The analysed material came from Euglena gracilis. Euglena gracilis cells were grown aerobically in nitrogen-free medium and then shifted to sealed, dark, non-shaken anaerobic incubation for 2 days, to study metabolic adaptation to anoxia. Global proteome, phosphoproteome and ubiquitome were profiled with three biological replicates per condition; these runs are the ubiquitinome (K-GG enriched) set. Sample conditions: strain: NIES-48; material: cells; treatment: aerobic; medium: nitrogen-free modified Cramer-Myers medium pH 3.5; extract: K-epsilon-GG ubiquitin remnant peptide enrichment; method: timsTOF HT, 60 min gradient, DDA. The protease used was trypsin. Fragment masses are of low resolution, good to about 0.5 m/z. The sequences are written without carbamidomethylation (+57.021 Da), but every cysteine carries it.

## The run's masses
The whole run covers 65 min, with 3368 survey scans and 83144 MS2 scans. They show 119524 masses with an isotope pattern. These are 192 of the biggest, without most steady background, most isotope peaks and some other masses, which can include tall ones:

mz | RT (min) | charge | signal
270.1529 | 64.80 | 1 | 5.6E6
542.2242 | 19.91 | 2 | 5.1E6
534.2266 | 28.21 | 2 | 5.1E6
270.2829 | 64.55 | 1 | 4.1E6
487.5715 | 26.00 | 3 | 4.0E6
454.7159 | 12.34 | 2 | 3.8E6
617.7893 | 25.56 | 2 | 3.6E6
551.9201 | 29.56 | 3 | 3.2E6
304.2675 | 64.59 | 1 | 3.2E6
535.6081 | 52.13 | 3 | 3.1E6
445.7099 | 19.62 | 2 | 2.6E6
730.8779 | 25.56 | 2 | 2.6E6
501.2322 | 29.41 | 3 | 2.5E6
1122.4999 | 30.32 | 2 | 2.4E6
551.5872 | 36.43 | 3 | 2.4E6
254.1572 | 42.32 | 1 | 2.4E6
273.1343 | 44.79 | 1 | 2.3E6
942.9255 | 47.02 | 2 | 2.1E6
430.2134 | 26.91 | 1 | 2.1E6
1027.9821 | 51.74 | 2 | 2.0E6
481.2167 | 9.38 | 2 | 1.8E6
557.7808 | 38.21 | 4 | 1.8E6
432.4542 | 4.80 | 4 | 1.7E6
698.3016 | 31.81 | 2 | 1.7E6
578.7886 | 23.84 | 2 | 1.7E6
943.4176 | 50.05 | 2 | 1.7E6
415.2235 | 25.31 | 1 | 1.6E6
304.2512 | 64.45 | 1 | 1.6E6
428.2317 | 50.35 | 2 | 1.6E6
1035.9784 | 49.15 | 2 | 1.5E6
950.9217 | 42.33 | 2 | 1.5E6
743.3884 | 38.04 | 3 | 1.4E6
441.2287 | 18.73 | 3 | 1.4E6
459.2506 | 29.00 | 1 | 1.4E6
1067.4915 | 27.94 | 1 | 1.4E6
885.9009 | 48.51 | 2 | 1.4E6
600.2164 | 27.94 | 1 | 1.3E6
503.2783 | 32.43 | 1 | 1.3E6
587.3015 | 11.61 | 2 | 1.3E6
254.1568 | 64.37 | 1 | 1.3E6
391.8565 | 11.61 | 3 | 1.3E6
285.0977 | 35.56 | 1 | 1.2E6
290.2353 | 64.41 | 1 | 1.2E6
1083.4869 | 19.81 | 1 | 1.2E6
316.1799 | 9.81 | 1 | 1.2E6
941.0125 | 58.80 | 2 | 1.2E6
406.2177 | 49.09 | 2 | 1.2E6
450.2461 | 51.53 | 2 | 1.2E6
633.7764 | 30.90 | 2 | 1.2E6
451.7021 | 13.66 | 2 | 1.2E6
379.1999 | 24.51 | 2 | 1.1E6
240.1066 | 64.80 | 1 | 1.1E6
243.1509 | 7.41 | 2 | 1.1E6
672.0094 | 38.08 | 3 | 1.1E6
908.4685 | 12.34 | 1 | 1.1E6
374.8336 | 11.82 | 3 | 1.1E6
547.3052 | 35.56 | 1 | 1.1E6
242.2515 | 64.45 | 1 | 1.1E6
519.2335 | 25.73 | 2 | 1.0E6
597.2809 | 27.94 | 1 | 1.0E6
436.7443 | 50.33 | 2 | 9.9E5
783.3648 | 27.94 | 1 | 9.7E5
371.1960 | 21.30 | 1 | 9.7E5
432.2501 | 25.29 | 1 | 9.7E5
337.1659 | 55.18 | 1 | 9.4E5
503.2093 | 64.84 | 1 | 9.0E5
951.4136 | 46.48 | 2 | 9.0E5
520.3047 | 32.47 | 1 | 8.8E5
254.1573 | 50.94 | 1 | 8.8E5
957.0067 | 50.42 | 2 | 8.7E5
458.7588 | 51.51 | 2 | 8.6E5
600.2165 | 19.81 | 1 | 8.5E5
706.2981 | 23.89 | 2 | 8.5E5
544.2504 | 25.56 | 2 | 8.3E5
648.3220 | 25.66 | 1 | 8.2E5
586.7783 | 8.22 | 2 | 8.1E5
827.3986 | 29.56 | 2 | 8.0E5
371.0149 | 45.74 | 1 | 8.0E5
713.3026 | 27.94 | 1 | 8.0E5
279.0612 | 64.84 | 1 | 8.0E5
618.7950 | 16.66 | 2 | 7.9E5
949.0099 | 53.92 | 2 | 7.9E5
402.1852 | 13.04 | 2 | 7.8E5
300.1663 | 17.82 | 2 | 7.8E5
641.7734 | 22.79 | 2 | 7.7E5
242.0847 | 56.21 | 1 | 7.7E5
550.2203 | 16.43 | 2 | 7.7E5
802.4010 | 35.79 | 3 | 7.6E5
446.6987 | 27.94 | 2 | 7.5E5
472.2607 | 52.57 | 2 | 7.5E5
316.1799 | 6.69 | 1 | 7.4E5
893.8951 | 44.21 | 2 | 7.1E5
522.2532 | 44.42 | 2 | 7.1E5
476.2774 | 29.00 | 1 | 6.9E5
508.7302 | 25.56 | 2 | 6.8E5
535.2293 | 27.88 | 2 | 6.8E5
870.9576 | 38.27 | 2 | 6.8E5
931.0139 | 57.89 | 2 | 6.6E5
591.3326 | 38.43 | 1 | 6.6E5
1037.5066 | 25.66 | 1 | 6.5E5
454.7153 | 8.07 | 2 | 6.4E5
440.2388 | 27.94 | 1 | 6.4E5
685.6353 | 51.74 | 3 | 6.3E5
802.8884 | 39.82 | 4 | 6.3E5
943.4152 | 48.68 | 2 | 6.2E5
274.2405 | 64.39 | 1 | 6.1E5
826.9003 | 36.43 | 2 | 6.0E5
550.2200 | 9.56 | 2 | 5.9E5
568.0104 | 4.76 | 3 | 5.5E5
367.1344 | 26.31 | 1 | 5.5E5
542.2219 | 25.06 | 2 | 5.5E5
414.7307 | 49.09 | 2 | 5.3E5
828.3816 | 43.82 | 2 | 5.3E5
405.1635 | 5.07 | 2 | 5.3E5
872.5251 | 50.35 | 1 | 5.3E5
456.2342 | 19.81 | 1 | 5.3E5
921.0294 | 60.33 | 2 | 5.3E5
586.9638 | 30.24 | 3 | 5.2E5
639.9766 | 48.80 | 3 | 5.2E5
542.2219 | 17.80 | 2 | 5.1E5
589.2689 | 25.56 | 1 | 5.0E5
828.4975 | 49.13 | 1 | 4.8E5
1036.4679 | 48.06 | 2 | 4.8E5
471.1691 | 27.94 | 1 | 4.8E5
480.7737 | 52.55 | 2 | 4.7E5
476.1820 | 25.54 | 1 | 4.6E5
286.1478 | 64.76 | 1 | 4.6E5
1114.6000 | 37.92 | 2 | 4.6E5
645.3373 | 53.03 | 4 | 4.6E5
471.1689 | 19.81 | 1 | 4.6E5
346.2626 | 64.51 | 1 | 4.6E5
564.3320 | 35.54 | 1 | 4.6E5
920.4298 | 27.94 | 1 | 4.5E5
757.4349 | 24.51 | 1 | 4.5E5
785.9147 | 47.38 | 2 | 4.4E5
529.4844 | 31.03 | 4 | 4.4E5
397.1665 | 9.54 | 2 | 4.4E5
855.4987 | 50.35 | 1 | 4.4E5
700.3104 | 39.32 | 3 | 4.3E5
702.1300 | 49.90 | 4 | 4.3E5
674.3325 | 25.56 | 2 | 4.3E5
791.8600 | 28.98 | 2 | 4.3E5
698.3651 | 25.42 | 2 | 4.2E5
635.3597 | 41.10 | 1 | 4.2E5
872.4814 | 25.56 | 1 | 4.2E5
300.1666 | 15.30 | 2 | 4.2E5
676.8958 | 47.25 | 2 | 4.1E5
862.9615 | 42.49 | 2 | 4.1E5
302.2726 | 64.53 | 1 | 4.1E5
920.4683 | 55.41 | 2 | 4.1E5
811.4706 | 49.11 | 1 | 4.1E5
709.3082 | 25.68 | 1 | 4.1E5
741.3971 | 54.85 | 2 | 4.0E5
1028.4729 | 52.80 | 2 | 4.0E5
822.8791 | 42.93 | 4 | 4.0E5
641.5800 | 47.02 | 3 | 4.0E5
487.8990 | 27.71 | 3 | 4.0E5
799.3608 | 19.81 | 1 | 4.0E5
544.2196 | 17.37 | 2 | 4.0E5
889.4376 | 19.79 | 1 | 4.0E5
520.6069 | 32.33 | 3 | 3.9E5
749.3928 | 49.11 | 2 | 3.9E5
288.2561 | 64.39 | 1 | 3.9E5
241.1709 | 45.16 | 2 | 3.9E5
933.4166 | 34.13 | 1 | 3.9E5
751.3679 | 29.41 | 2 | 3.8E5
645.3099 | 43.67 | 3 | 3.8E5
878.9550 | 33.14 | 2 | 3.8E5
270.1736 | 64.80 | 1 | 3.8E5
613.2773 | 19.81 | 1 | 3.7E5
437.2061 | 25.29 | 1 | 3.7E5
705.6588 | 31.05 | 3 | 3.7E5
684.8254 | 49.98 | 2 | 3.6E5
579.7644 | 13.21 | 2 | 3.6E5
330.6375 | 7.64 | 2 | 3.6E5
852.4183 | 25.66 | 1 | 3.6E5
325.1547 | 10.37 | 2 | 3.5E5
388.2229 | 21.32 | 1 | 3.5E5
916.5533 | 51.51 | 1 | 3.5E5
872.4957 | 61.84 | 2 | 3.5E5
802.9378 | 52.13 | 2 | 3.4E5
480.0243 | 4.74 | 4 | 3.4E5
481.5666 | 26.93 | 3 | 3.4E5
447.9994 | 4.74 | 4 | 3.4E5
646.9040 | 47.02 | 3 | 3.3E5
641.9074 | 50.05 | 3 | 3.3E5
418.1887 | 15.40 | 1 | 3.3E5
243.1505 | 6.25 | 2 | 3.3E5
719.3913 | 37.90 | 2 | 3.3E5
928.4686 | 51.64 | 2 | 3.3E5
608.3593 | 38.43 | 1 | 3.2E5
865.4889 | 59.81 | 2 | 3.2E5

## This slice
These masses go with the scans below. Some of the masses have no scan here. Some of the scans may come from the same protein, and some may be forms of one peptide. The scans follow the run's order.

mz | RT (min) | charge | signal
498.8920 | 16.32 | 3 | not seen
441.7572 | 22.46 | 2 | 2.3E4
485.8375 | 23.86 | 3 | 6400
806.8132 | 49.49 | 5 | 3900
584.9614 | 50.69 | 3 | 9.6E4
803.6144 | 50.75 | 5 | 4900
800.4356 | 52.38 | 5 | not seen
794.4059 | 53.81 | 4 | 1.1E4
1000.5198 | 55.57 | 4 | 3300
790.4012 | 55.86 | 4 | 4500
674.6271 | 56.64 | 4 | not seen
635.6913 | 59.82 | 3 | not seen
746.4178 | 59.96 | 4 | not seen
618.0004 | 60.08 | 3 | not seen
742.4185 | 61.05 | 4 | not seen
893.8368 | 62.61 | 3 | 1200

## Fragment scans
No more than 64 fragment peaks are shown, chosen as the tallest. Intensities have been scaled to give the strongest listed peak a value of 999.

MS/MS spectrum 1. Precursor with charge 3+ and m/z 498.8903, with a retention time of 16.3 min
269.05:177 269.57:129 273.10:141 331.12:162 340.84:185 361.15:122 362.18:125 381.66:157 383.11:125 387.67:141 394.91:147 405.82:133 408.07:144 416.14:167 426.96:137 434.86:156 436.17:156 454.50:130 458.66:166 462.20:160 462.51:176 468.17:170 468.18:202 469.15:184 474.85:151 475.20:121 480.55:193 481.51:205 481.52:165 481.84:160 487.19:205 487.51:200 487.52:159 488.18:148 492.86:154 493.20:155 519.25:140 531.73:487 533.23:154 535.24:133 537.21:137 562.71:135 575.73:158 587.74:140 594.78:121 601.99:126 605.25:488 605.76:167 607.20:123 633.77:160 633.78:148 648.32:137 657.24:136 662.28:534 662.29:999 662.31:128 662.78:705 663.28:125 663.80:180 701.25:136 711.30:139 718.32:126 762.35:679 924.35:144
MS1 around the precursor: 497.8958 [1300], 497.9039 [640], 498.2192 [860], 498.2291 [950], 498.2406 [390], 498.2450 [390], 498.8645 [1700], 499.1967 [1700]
Proposed peptides: {"GNGGFNWDKGTADR": "99%"}
From: Chloroplast light-harvesting complex I protein (Lhca5, A8HPC6, Euglena gracilis)
Interpreted peaks:
- 361.15: y3
- 381.66: y7++
- 462.20: y4
- 474.85: y8++
- 493.20: prec-H2O+++
- 519.25: y5
- 531.73: y9++
- 605.25: y10++
- 633.77: y11++
- 662.29: y12++
- 762.35: y7

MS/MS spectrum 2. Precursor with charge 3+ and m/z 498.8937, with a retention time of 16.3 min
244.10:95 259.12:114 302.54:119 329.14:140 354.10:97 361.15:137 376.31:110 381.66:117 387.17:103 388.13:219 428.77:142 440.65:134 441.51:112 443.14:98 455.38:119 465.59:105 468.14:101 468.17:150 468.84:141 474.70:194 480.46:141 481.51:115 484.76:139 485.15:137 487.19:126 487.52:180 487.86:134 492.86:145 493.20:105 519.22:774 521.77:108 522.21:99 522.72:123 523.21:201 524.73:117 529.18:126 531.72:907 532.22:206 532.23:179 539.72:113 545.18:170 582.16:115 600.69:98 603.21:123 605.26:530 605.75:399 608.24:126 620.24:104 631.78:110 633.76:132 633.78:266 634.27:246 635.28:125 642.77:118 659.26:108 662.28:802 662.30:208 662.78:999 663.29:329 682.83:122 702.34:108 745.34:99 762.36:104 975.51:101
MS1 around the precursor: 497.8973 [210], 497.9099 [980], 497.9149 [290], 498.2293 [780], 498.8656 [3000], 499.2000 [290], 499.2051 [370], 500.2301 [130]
The same precursor as scan 1 and at about the same time. Recurring here: scan 1's y5, y7, y7++, y8++, y9++, y10++, y11++ and y12++.
Proposed peptides: {"GNGGFNWDKGTADR": "99%"}
From: Chloroplast light-harvesting complex I protein (Lhca5, A8HPC6, Euglena gracilis)
Interpreted peaks:
- 361.15: y3
- 381.66: y7++
- 474.70: y8++
- 493.20: prec-H2O+++
- 519.22: y5
- 529.18: b6-H2O
- 531.72: y9++
- 603.21: b12++
- 605.26: y10++
- 633.78: y11++
- 662.78: y12++
- 762.36: y7

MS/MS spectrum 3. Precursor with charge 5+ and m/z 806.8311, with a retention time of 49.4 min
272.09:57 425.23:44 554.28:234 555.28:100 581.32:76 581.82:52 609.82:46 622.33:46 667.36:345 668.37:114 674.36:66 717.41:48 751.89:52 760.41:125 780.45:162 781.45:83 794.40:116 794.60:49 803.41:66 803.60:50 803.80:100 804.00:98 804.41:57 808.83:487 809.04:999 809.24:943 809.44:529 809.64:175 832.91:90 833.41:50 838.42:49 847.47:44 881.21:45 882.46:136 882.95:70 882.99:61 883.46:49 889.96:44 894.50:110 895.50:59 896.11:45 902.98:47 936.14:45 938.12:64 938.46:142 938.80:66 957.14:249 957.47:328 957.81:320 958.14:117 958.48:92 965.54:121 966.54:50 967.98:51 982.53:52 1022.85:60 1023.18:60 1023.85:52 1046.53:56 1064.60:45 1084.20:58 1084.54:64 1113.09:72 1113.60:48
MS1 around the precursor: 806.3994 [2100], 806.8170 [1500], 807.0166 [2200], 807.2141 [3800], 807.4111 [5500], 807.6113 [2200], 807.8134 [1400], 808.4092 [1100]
Proposed peptides: {"AAEIKNGRLAM[Oxidation]IGM[Oxidation]FGLEVQNHVTAQGPVANLIEHLR": "90%"}
From: Chloroplast light-harvesting complex I protein (Lhca5, A8HPC6, Euglena gracilis)
Interpreted peaks:
- 272.09: b3
- 425.23: y3
- 554.28: y4
- 555.28: y4 isotope
- 581.32: y10++
- 609.82: y11++
- 667.36: y5
- 668.37: y5 isotope
- 760.41: y14++
- 780.45: y6
- 781.45: y6 isotope
- 809.44: y15++
- 894.50: y7
- 895.50: y7 isotope
- 938.46: b26+++
- 957.47: b27+++
- 965.54: y8
- 966.54: y8 isotope
- 967.98: b18++
- 1064.60: y9
- 1113.09: y20++

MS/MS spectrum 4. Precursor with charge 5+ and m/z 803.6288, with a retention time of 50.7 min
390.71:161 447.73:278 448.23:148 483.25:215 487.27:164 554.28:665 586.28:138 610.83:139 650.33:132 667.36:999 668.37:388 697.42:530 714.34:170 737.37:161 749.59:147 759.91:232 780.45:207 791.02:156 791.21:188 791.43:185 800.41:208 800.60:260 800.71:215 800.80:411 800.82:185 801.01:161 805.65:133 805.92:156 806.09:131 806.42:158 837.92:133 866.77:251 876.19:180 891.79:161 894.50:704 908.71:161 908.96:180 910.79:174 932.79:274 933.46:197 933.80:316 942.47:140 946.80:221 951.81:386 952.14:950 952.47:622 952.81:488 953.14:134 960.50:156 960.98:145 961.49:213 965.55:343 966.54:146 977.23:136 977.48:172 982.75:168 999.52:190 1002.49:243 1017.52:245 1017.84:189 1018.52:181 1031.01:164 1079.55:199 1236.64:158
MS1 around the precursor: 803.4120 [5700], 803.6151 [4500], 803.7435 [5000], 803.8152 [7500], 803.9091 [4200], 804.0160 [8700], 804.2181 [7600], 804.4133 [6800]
Compared with scan 3, the neutral mass is about 16.01 Da lighter. Shared peaks include scan 3's y4, y5, y6, y7 and y8. Shifted by that mass, divided by the ion's charge: that scan's b27+++ to 952.14.
Proposed peptides: {"AAEIKNGRLAM[Oxidation]IGMFGLEVQNHVTAQGPVANLIEHLR": "75%", "AAEIKNGRLAMIGM[Oxidation]FGLEVQNHVTAQGPVANLIEHLR": "15%"}
Same sequence; the site is what is uncertain.
From: Chloroplast light-harvesting complex I protein (Lhca5, A8HPC6, Euglena gracilis)
Interpreted peaks, taking the likeliest candidate:
- 390.71: y6++
- 447.73: y7++
- 483.25: y8++
- 554.28: y4
- 586.28: b11++
- 650.33: y5-NH3
- 667.36: y5
- 668.37: y5 isotope
- 759.91: y14++
- 780.45: y6
- 894.50: y7
- 952.14: b27+++
- 960.50: b18++
- 965.55: y8
- 966.54: y8 isotope
- 999.52: y18++

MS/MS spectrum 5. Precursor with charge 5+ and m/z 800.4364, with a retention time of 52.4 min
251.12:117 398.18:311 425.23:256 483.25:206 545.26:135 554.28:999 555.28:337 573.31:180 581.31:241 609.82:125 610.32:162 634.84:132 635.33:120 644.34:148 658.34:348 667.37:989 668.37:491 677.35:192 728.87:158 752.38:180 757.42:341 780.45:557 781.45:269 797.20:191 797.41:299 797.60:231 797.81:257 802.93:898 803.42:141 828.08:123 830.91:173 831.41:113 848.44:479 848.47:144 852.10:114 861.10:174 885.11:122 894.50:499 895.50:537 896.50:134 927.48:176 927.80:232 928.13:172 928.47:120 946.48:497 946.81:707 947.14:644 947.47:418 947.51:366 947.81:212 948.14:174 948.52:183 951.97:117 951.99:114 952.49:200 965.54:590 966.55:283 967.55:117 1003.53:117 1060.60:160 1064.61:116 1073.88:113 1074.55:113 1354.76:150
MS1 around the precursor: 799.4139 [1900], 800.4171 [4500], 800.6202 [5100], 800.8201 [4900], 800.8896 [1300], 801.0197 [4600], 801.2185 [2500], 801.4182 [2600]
Relative to scan 3, the neutral mass is about 31.97 Da lighter. Recurring here: scan 3's y4, y5, y6, y7, y8, y9, y10++ and y11++. Shifted by that mass, divided by the ion's charge: scan 3's b18++ to 952.49, b26+++ to 927.80, b27+++ to 946.81.
Proposed peptides: {"AAEIKNGRLAMIGMFGLEVQNHVTAQGPVANLIEHLR": "90%"}
From: Chloroplast light-harvesting complex I protein (Lhca5, A8HPC6, Euglena gracilis)
Interpreted peaks:
- 425.23: y3
- 483.25: y8++
- 554.28: y4
- 555.28: y4 isotope
- 581.31: y10++
- 609.82: y11++
- 634.84: b12++
- 667.37: y5
- 668.37: y5 isotope
- 728.87: b14++
- 780.45: y6
- 781.45: y6 isotope
- 797.20: prec-H2O^5
- 830.91: b16++
- 848.44: y23+++
- 885.11: b25+++
- 894.50: y7
- 927.80: b26+++
- 946.81: b27+++
- 952.49: b18++
- 965.54: y8
- 966.55: y8 isotope
- 1064.61: y9
- 1073.88: b31+++

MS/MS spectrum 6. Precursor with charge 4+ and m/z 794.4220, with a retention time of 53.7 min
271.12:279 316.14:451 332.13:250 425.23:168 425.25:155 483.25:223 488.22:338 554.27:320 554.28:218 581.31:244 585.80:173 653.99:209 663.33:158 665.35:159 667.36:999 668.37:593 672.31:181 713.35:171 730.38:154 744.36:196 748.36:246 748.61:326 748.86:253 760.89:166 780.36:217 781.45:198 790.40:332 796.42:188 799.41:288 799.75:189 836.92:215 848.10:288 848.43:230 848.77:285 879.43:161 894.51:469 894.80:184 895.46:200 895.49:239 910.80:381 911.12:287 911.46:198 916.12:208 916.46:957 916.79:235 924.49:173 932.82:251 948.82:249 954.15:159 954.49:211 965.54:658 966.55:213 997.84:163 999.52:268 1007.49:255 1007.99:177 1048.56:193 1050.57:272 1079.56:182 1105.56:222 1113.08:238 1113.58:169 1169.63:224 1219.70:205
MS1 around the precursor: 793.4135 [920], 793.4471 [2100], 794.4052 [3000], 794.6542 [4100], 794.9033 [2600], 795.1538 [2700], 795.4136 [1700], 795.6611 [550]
Against scan 3, the neutral mass is about 855.46 Da lighter. The peaks in common include scan 3's y3, y4, y5, y7, y8 and y20++.
Proposed peptides: {"LAMIGM[Oxidation]FGLEVQNHVTAQGPVANLIEHLR": "55%", "LAM[Oxidation]IGMFGLEVQNHVTAQGPVANLIEHLR": "45%"}
Same sequence; the site is what is uncertain.
From: Chloroplast light-harvesting complex I protein (Lhca5, A8HPC6, Euglena gracilis)
Interpreted peaks, taking the likeliest candidate:
- 271.12: y2-NH3
- 316.14: b3
- 425.23: y3
- 483.25: y8++
- 554.27: y4
- 667.36: y5
- 780.36: b7 or y6
- 848.43: y23+++
- 879.43: b16++
- 894.51: y7
- 916.46: y25+++
- 954.15: y26+++
- 965.54: y8
- 966.55: y8 isotope
- 1007.49: b19++
- 1048.56: y19++
- 1079.56: b10
- 1105.56: b21++
- 1113.08: y20++
- 1169.63: y21++

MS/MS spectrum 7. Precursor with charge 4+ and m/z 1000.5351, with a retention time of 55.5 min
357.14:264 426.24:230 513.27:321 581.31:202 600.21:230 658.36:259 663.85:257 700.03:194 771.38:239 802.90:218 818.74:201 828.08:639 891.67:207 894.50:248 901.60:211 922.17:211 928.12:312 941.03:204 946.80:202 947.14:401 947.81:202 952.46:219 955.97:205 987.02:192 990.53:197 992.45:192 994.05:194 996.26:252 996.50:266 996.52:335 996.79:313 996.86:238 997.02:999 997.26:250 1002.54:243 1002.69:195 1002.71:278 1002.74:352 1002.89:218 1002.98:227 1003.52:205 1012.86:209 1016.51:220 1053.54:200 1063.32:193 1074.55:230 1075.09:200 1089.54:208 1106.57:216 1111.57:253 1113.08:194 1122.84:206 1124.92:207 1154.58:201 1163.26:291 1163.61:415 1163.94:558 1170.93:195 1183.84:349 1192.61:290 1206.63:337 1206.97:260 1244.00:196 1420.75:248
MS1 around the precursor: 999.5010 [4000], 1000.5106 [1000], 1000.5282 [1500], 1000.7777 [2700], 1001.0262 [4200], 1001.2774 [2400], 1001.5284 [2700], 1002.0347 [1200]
Proposed peptides: {"AAEIKN[Deamidated]GRLAMIGMFGLEVQNHVTAQGPVANLIEHLR": "30%"}
From: Chloroplast light-harvesting complex I protein (Lhca5, A8HPC6, Euglena gracilis), if the peptide is right
Interpreted peaks:
- 513.27: b5
- 581.31: y10++
- 663.85: b13++
- 802.90: b15++
- 828.08: b23+++
- 894.50: y7
- 928.12: b26+++
- 947.14: b27+++
- 952.46: b18++
- 992.45: y27+++
- 996.26: prec-H2O++++
- 1113.08: y20++
- 1124.92: y31+++
- 1163.26: y32+++
- 1192.61: b34+++

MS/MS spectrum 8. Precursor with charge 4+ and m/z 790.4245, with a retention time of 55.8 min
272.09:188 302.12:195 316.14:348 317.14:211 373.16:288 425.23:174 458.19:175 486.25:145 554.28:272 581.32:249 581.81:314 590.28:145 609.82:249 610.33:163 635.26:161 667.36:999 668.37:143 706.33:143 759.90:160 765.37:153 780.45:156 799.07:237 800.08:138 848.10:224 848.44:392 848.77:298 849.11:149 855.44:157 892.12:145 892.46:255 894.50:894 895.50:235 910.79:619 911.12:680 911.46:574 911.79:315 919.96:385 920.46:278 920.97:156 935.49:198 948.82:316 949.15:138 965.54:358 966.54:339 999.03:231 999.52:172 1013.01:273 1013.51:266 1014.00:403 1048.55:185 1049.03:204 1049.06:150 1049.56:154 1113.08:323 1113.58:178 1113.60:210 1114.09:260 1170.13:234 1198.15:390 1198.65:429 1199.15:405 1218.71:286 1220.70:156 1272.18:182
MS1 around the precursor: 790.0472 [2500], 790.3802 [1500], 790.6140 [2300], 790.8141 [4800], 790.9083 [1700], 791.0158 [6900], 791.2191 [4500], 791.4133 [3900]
Against scan 5, the neutral mass is about 839.48 Da lighter. Recurring here: that scan's y4, y5, y6, y7, y8, y10++, y11++ and y23+++.
Proposed peptides: {"LAMIGMFGLEVQNHVTAQGPVANLIEHLR": "99%"}
From: Chloroplast light-harvesting complex I protein (Lhca5, A8HPC6, Euglena gracilis)
Interpreted peaks:
- 316.14: b3
- 425.23: y3
- 486.25: b5
- 554.28: y4
- 581.32: y10++
- 609.82: y11++
- 667.36: y5
- 668.37: y5 isotope
- 759.90: y14++
- 780.45: y6
- 848.44: y23+++
- 892.12: y24+++
- 894.50: y7
- 895.50: y7 isotope
- 911.12: y25+++
- 935.49: y17++
- 948.82: y26+++
- 965.54: y8
- 999.03: y18++
- 1049.03: y19++
- 1113.08: y20++
- 1170.13: y21++
- 1198.65: y22++
- 1218.71: y11

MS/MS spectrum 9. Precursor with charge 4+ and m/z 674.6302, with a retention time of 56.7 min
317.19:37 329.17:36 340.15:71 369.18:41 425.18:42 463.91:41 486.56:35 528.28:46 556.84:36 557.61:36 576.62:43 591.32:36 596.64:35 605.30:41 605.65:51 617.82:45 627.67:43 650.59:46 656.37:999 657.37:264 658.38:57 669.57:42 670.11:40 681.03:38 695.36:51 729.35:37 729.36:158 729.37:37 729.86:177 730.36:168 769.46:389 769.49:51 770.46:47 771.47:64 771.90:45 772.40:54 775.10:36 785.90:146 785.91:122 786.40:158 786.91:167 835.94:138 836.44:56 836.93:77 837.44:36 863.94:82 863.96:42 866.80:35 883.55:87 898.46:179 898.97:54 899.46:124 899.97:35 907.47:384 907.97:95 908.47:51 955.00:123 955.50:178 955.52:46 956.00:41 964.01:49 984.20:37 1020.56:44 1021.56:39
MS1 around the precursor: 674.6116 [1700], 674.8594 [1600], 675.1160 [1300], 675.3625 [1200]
Proposed peptides: {"VSEVFHARLSM[Oxidation]LAIVGSILPELLGK": "98%"}
From: Chloroplast light-harvesting complex I protein (Lhca5, A8HPC6, Euglena gracilis)
Interpreted peaks:
- 317.19: y3
- 656.37: y6
- 657.37: y6 isotope
- 729.86: b13++
- 769.46: y7
- 786.40: b14++
- 835.94: b15++
- 863.94: b16++
- 898.46: b17-H2O++ or a8
- 907.47: b17++

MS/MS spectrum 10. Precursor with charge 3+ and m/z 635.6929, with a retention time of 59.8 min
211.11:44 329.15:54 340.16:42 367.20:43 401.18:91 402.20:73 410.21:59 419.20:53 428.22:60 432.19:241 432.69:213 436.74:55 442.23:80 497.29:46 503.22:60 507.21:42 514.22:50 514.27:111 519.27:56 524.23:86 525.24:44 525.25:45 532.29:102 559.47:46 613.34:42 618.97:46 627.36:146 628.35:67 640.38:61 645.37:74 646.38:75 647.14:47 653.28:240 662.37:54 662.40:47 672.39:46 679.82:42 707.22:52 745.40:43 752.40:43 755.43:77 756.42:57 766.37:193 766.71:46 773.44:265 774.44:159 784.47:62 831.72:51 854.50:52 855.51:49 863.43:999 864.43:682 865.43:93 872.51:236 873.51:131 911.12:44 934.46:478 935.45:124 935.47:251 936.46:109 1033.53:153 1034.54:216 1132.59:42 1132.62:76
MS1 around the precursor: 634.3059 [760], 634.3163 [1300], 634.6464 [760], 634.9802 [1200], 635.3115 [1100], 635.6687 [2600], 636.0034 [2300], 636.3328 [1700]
Proposed peptides: {"FALISLQVVAPLEYWR": "99%"}
From: Chloroplast light-harvesting complex I protein (Lhca5, A8HPC6, Euglena gracilis)
Interpreted peaks:
- 432.19: y6++
- 436.74: b8++
- 507.21: y3-NH3
- 514.27: b5-H2O
- 524.23: y3
- 532.29: b5
- 627.36: b6-H2O or b12++
- 645.37: b6
- 653.28: y4
- 745.40: a7
- 755.43: b7-H2O
- 766.37: y5
- 773.44: b7
- 774.44: b7 isotope
- 854.50: b8-H2O
- 863.43: y6
- 864.43: y6 isotope
- 872.51: b8
- 873.51: b8 isotope
- 934.46: y7
- 935.45: y7 isotope
- 1033.53: y8
- 1132.62: y9

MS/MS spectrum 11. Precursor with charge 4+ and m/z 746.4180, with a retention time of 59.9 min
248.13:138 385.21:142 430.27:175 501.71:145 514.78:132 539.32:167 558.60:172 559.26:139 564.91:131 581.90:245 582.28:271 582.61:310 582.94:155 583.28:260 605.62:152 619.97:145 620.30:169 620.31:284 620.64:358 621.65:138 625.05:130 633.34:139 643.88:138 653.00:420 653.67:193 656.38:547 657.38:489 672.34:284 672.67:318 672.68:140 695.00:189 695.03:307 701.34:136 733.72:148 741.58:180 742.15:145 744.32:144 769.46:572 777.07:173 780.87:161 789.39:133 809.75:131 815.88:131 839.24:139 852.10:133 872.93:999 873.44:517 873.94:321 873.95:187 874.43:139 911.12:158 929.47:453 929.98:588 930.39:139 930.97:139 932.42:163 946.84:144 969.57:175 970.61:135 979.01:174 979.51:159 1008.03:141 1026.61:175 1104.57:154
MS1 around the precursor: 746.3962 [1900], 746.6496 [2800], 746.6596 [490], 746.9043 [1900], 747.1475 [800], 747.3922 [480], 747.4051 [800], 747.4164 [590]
Relative to scan 9, this peptide measures about 287.15 Da heavier. The peaks in common include that scan's y6 and y7. Moved by the same mass, divided by the ion's charge: scan 9's b14++ to 929.98 (b16++ here).
Proposed peptides: {"M[Oxidation]RVSEVFHARLSMLAIVGSILPELLGK": "80%", "MRVSEVFHARLSM[Oxidation]LAIVGSILPELLGK": "20%"}
Same sequence; the site is what is uncertain.
From: Chloroplast light-harvesting complex I protein (Lhca5, A8HPC6, Euglena gracilis)
Interpreted peaks, taking the likeliest candidate:
- 385.21: b3-H2O or y7++
- 430.27: y4
- 501.71: b8++
- 559.26: y5
- 582.61: b15+++
- 619.97: y12++ or b16+++
- 653.00: b17+++
- 656.38: y6
- 672.34: b18+++ or b11++
- 701.34: b6-NH3 or b19+++
- 742.15: prec-H2O++++
- 769.46: y7
- 780.87: b13++
- 872.93: b15++
- 929.98: b16++
- 969.57: y9
- 970.61: y9 isotope
- 979.01: b17++
- 1008.03: b18++
- 1026.61: y10

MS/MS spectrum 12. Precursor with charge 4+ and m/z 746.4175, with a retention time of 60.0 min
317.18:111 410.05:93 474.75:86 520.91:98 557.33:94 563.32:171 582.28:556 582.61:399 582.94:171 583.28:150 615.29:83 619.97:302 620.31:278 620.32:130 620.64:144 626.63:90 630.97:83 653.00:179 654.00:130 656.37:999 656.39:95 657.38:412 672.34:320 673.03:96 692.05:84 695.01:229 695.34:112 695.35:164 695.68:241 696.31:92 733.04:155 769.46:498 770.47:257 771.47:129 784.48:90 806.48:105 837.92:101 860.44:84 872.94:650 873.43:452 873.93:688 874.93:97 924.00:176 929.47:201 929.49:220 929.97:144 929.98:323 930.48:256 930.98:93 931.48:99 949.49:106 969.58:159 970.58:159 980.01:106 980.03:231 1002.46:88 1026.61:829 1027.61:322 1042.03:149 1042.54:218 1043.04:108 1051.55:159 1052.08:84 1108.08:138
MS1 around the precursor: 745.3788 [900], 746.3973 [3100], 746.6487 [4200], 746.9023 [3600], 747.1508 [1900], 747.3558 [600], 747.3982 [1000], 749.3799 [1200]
Against scan 9, the neutral mass is about 287.15 Da heavier. The peaks in common include that scan's y3, y6 and y7. Moved by the same mass, divided by the ion's charge: that scan's b13++ to 872.94 (b15++ here), b14++ to 929.98 (b16++ here).
Proposed peptides: {"M[Oxidation]RVSEVFHARLSMLAIVGSILPELLGK": "80%", "MRVSEVFHARLSM[Oxidation]LAIVGSILPELLGK": "20%"}
Same sequence; the site is what is uncertain.
From: Chloroplast light-harvesting complex I protein (Lhca5, A8HPC6, Euglena gracilis)
Interpreted peaks, taking the likeliest candidate:
- 317.18: y3
- 582.28: b15+++
- 615.29: b10++
- 619.97: y12++ or b16+++
- 656.37: y6
- 672.34: b18+++ or b11++
- 769.46: y7
- 770.47: y7 isotope
- 872.94: b15++
- 929.98: b16++
- 969.58: y9
- 1002.46: b8
- 1026.61: y10
- 1027.61: y10 isotope

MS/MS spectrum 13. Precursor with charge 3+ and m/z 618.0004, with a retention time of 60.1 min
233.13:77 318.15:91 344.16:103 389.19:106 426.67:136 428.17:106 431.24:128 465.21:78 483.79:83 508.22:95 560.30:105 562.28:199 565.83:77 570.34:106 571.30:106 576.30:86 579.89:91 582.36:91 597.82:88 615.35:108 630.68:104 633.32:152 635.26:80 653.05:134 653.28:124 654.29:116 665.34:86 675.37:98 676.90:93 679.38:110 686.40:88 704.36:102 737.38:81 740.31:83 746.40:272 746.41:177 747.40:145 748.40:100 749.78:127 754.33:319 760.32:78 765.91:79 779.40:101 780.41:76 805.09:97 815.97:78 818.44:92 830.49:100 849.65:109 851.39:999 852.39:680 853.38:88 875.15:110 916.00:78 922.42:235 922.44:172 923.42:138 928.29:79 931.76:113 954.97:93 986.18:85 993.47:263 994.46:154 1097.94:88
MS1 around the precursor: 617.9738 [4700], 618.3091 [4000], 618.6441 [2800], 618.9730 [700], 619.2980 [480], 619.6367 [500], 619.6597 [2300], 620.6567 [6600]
Proposed peptides: {"LGFILMAIAAPTEYWR": "99%"}
From: Chloroplast light-harvesting complex I protein (Lhca5, A8HPC6, Euglena gracilis)
Interpreted peaks:
- 318.15: b3
- 344.16: y2-NH3
- 431.24: b4
- 635.26: y4-H2O
- 653.28: y4
- 665.34: b13++
- 675.37: b6
- 737.38: b14-H2O++ or y5-NH3
- 746.41: b7
- 754.33: y5
- 830.49: b15-H2O++
- 851.39: y6
- 852.39: y6 isotope
- 922.42: y7
- 993.47: y8
- 994.46: y8 isotope

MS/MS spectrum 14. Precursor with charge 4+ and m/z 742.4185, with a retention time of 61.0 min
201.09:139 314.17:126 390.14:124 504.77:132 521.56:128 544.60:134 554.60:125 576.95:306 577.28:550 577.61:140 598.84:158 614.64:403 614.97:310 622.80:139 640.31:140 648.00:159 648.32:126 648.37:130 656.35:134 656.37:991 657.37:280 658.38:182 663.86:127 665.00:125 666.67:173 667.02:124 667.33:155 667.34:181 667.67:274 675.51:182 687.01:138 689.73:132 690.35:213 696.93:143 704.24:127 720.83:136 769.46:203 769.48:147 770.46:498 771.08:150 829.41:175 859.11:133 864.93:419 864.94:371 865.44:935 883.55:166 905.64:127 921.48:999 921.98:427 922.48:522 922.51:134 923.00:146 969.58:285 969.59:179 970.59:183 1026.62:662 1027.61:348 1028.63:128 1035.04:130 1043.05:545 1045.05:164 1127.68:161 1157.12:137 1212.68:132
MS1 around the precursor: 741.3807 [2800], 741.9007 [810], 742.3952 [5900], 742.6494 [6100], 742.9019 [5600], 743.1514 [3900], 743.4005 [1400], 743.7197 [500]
Compared with scan 9, this peptide measures about 271.15 Da heavier. Shared peaks include scan 9's y6 and y7. Moved by the same mass, divided by the ion's charge: scan 9's b13++ to 865.44 (b15++ here), b14++ to 921.48 (b16++ here), b17++ to 1043.05 (b19++ here).
Proposed peptides: {"MRVSEVFHARLSMLAIVGSILPELLGK": "90%"}
From: Chloroplast light-harvesting complex I protein (Lhca5, A8HPC6, Euglena gracilis)
Interpreted peaks:
- 577.28: b15+++
- 614.64: b16+++
- 648.00: b17+++
- 656.37: y6
- 657.37: y6 isotope
- 663.86: b11++
- 667.02: b18+++
- 769.46: y7
- 829.41: b14++
- 865.44: b15++
- 921.48: b16++
- 969.58: y9
- 1026.62: y10
- 1027.61: y10 isotope
- 1043.05: b19++

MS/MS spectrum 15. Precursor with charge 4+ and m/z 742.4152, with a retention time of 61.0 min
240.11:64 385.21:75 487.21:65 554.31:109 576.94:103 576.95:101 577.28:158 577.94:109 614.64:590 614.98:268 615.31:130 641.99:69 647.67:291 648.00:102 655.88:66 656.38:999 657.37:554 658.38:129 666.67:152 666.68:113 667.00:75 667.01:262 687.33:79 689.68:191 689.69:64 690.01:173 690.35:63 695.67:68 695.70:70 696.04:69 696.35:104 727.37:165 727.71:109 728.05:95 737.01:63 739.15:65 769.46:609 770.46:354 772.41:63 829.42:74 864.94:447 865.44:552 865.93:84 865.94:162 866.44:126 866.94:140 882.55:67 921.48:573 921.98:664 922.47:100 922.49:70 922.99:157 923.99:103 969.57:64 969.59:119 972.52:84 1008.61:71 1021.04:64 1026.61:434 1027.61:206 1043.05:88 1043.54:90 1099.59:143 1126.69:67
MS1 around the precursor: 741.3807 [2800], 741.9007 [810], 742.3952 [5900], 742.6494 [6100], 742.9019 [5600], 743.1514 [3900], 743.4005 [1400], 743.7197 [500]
The same precursor as scan 14 and at about the same time. Shared peaks include scan 14's b16+++, b17+++, b18+++, b19++, y6, y7, y9 and y10.
Proposed peptides: {"MRVSEVFHARLSMLAIVGSILPELLGK": "90%"}
From: Chloroplast light-harvesting complex I protein (Lhca5, A8HPC6, Euglena gracilis)
Interpreted peaks:
- 385.21: y7++
- 577.28: b15+++
- 614.64: b16+++
- 648.00: b17+++
- 656.38: y6
- 657.37: y6 isotope
- 667.01: b18+++
- 769.46: y7
- 770.46: y7 isotope
- 829.42: b14++
- 865.44: b15++
- 882.55: y8
- 921.48: b16++
- 969.59: y9
- 1008.61: y10-H2O
- 1026.61: y10
- 1027.61: y10 isotope
- 1043.54: b19++
- 1099.59: b20++

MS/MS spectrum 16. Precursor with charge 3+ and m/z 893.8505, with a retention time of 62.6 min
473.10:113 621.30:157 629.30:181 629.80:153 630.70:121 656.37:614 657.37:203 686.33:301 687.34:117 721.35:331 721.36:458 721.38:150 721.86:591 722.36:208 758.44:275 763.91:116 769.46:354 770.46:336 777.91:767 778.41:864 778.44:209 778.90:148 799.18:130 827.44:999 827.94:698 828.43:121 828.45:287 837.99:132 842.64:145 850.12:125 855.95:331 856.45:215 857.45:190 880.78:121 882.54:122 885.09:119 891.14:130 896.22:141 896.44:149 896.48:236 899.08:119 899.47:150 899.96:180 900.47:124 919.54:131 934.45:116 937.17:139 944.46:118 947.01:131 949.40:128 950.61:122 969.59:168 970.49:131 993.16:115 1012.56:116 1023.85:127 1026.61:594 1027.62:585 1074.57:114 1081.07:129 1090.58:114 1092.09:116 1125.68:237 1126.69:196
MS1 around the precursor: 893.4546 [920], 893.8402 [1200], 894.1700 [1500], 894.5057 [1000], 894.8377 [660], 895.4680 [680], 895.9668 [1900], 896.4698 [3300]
Compared with scan 9, the neutral mass is about 15.96 Da lighter. Shared peaks include that scan's y6 and y7. Shifted by that mass, divided by the ion's charge: that scan's b13++ to 721.86, b14++ to 778.41, b16++ to 855.95, b17++ to 899.96.
Proposed peptides: {"VSEVFHARLSMLAIVGSILPELLGK": "90%"}
From: Chloroplast light-harvesting complex I protein (Lhca5, A8HPC6, Euglena gracilis)
Interpreted peaks:
- 629.30: b11++
- 656.37: y6
- 657.37: y6 isotope
- 686.33: b12++
- 721.86: b13++
- 769.46: y7
- 778.41: b14++
- 827.44: b15++
- 855.95: b16++
- 882.54: y8
- 899.96: b17++
- 969.59: y9
- 970.49: y9 isotope
- 1012.56: b19++
- 1026.61: y10
- 1125.68: y11

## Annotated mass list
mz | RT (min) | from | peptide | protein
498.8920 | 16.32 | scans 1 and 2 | GNGGFNWDKGTADR | Lhca5
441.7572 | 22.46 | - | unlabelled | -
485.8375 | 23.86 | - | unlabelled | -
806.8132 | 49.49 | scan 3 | AAEIKNGRLAM[Oxidation]IGM[Oxidation]FGLEVQNHVTAQGPVANLIEHLR | Lhca5
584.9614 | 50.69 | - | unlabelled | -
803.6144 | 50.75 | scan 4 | AAEIKNGRLAM[Oxidation]IGMFGLEVQNHVTAQGPVANLIEHLR (site uncertain) | Lhca5
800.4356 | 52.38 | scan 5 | AAEIKNGRLAMIGMFGLEVQNHVTAQGPVANLIEHLR | Lhca5
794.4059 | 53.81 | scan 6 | LAMIGM[Oxidation]FGLEVQNHVTAQGPVANLIEHLR (site uncertain) | Lhca5
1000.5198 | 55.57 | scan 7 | AAEIKN[Deamidated]GRLAMIGMFGLEVQNHVTAQGPVANLIEHLR (only a guess) | Lhca5, if the peptide is right
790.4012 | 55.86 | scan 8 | LAMIGMFGLEVQNHVTAQGPVANLIEHLR | Lhca5
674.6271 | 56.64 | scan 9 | VSEVFHARLSM[Oxidation]LAIVGSILPELLGK | Lhca5
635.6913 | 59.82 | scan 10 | FALISLQVVAPLEYWR | Lhca5
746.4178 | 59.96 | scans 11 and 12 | M[Oxidation]RVSEVFHARLSMLAIVGSILPELLGK (site uncertain) | Lhca5
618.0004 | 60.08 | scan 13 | LGFILMAIAAPTEYWR | Lhca5
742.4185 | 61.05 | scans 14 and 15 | MRVSEVFHARLSMLAIVGSILPELLGK | Lhca5
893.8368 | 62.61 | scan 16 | VSEVFHARLSMLAIVGSILPELLGK | Lhca5

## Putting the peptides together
- Scans 1, 2, 3, 4, 5, 6, 8, 9, 10, 11, 12, 13, 14, 15 and 16: 7 peptides of Chloroplast light-harvesting complex I protein (Lhca5, A8HPC6, Euglena gracilis). These scans cover residues 459-488, 642-657, 689-725 and 791-817 of its 926 residues. Scan 7 may belong here too.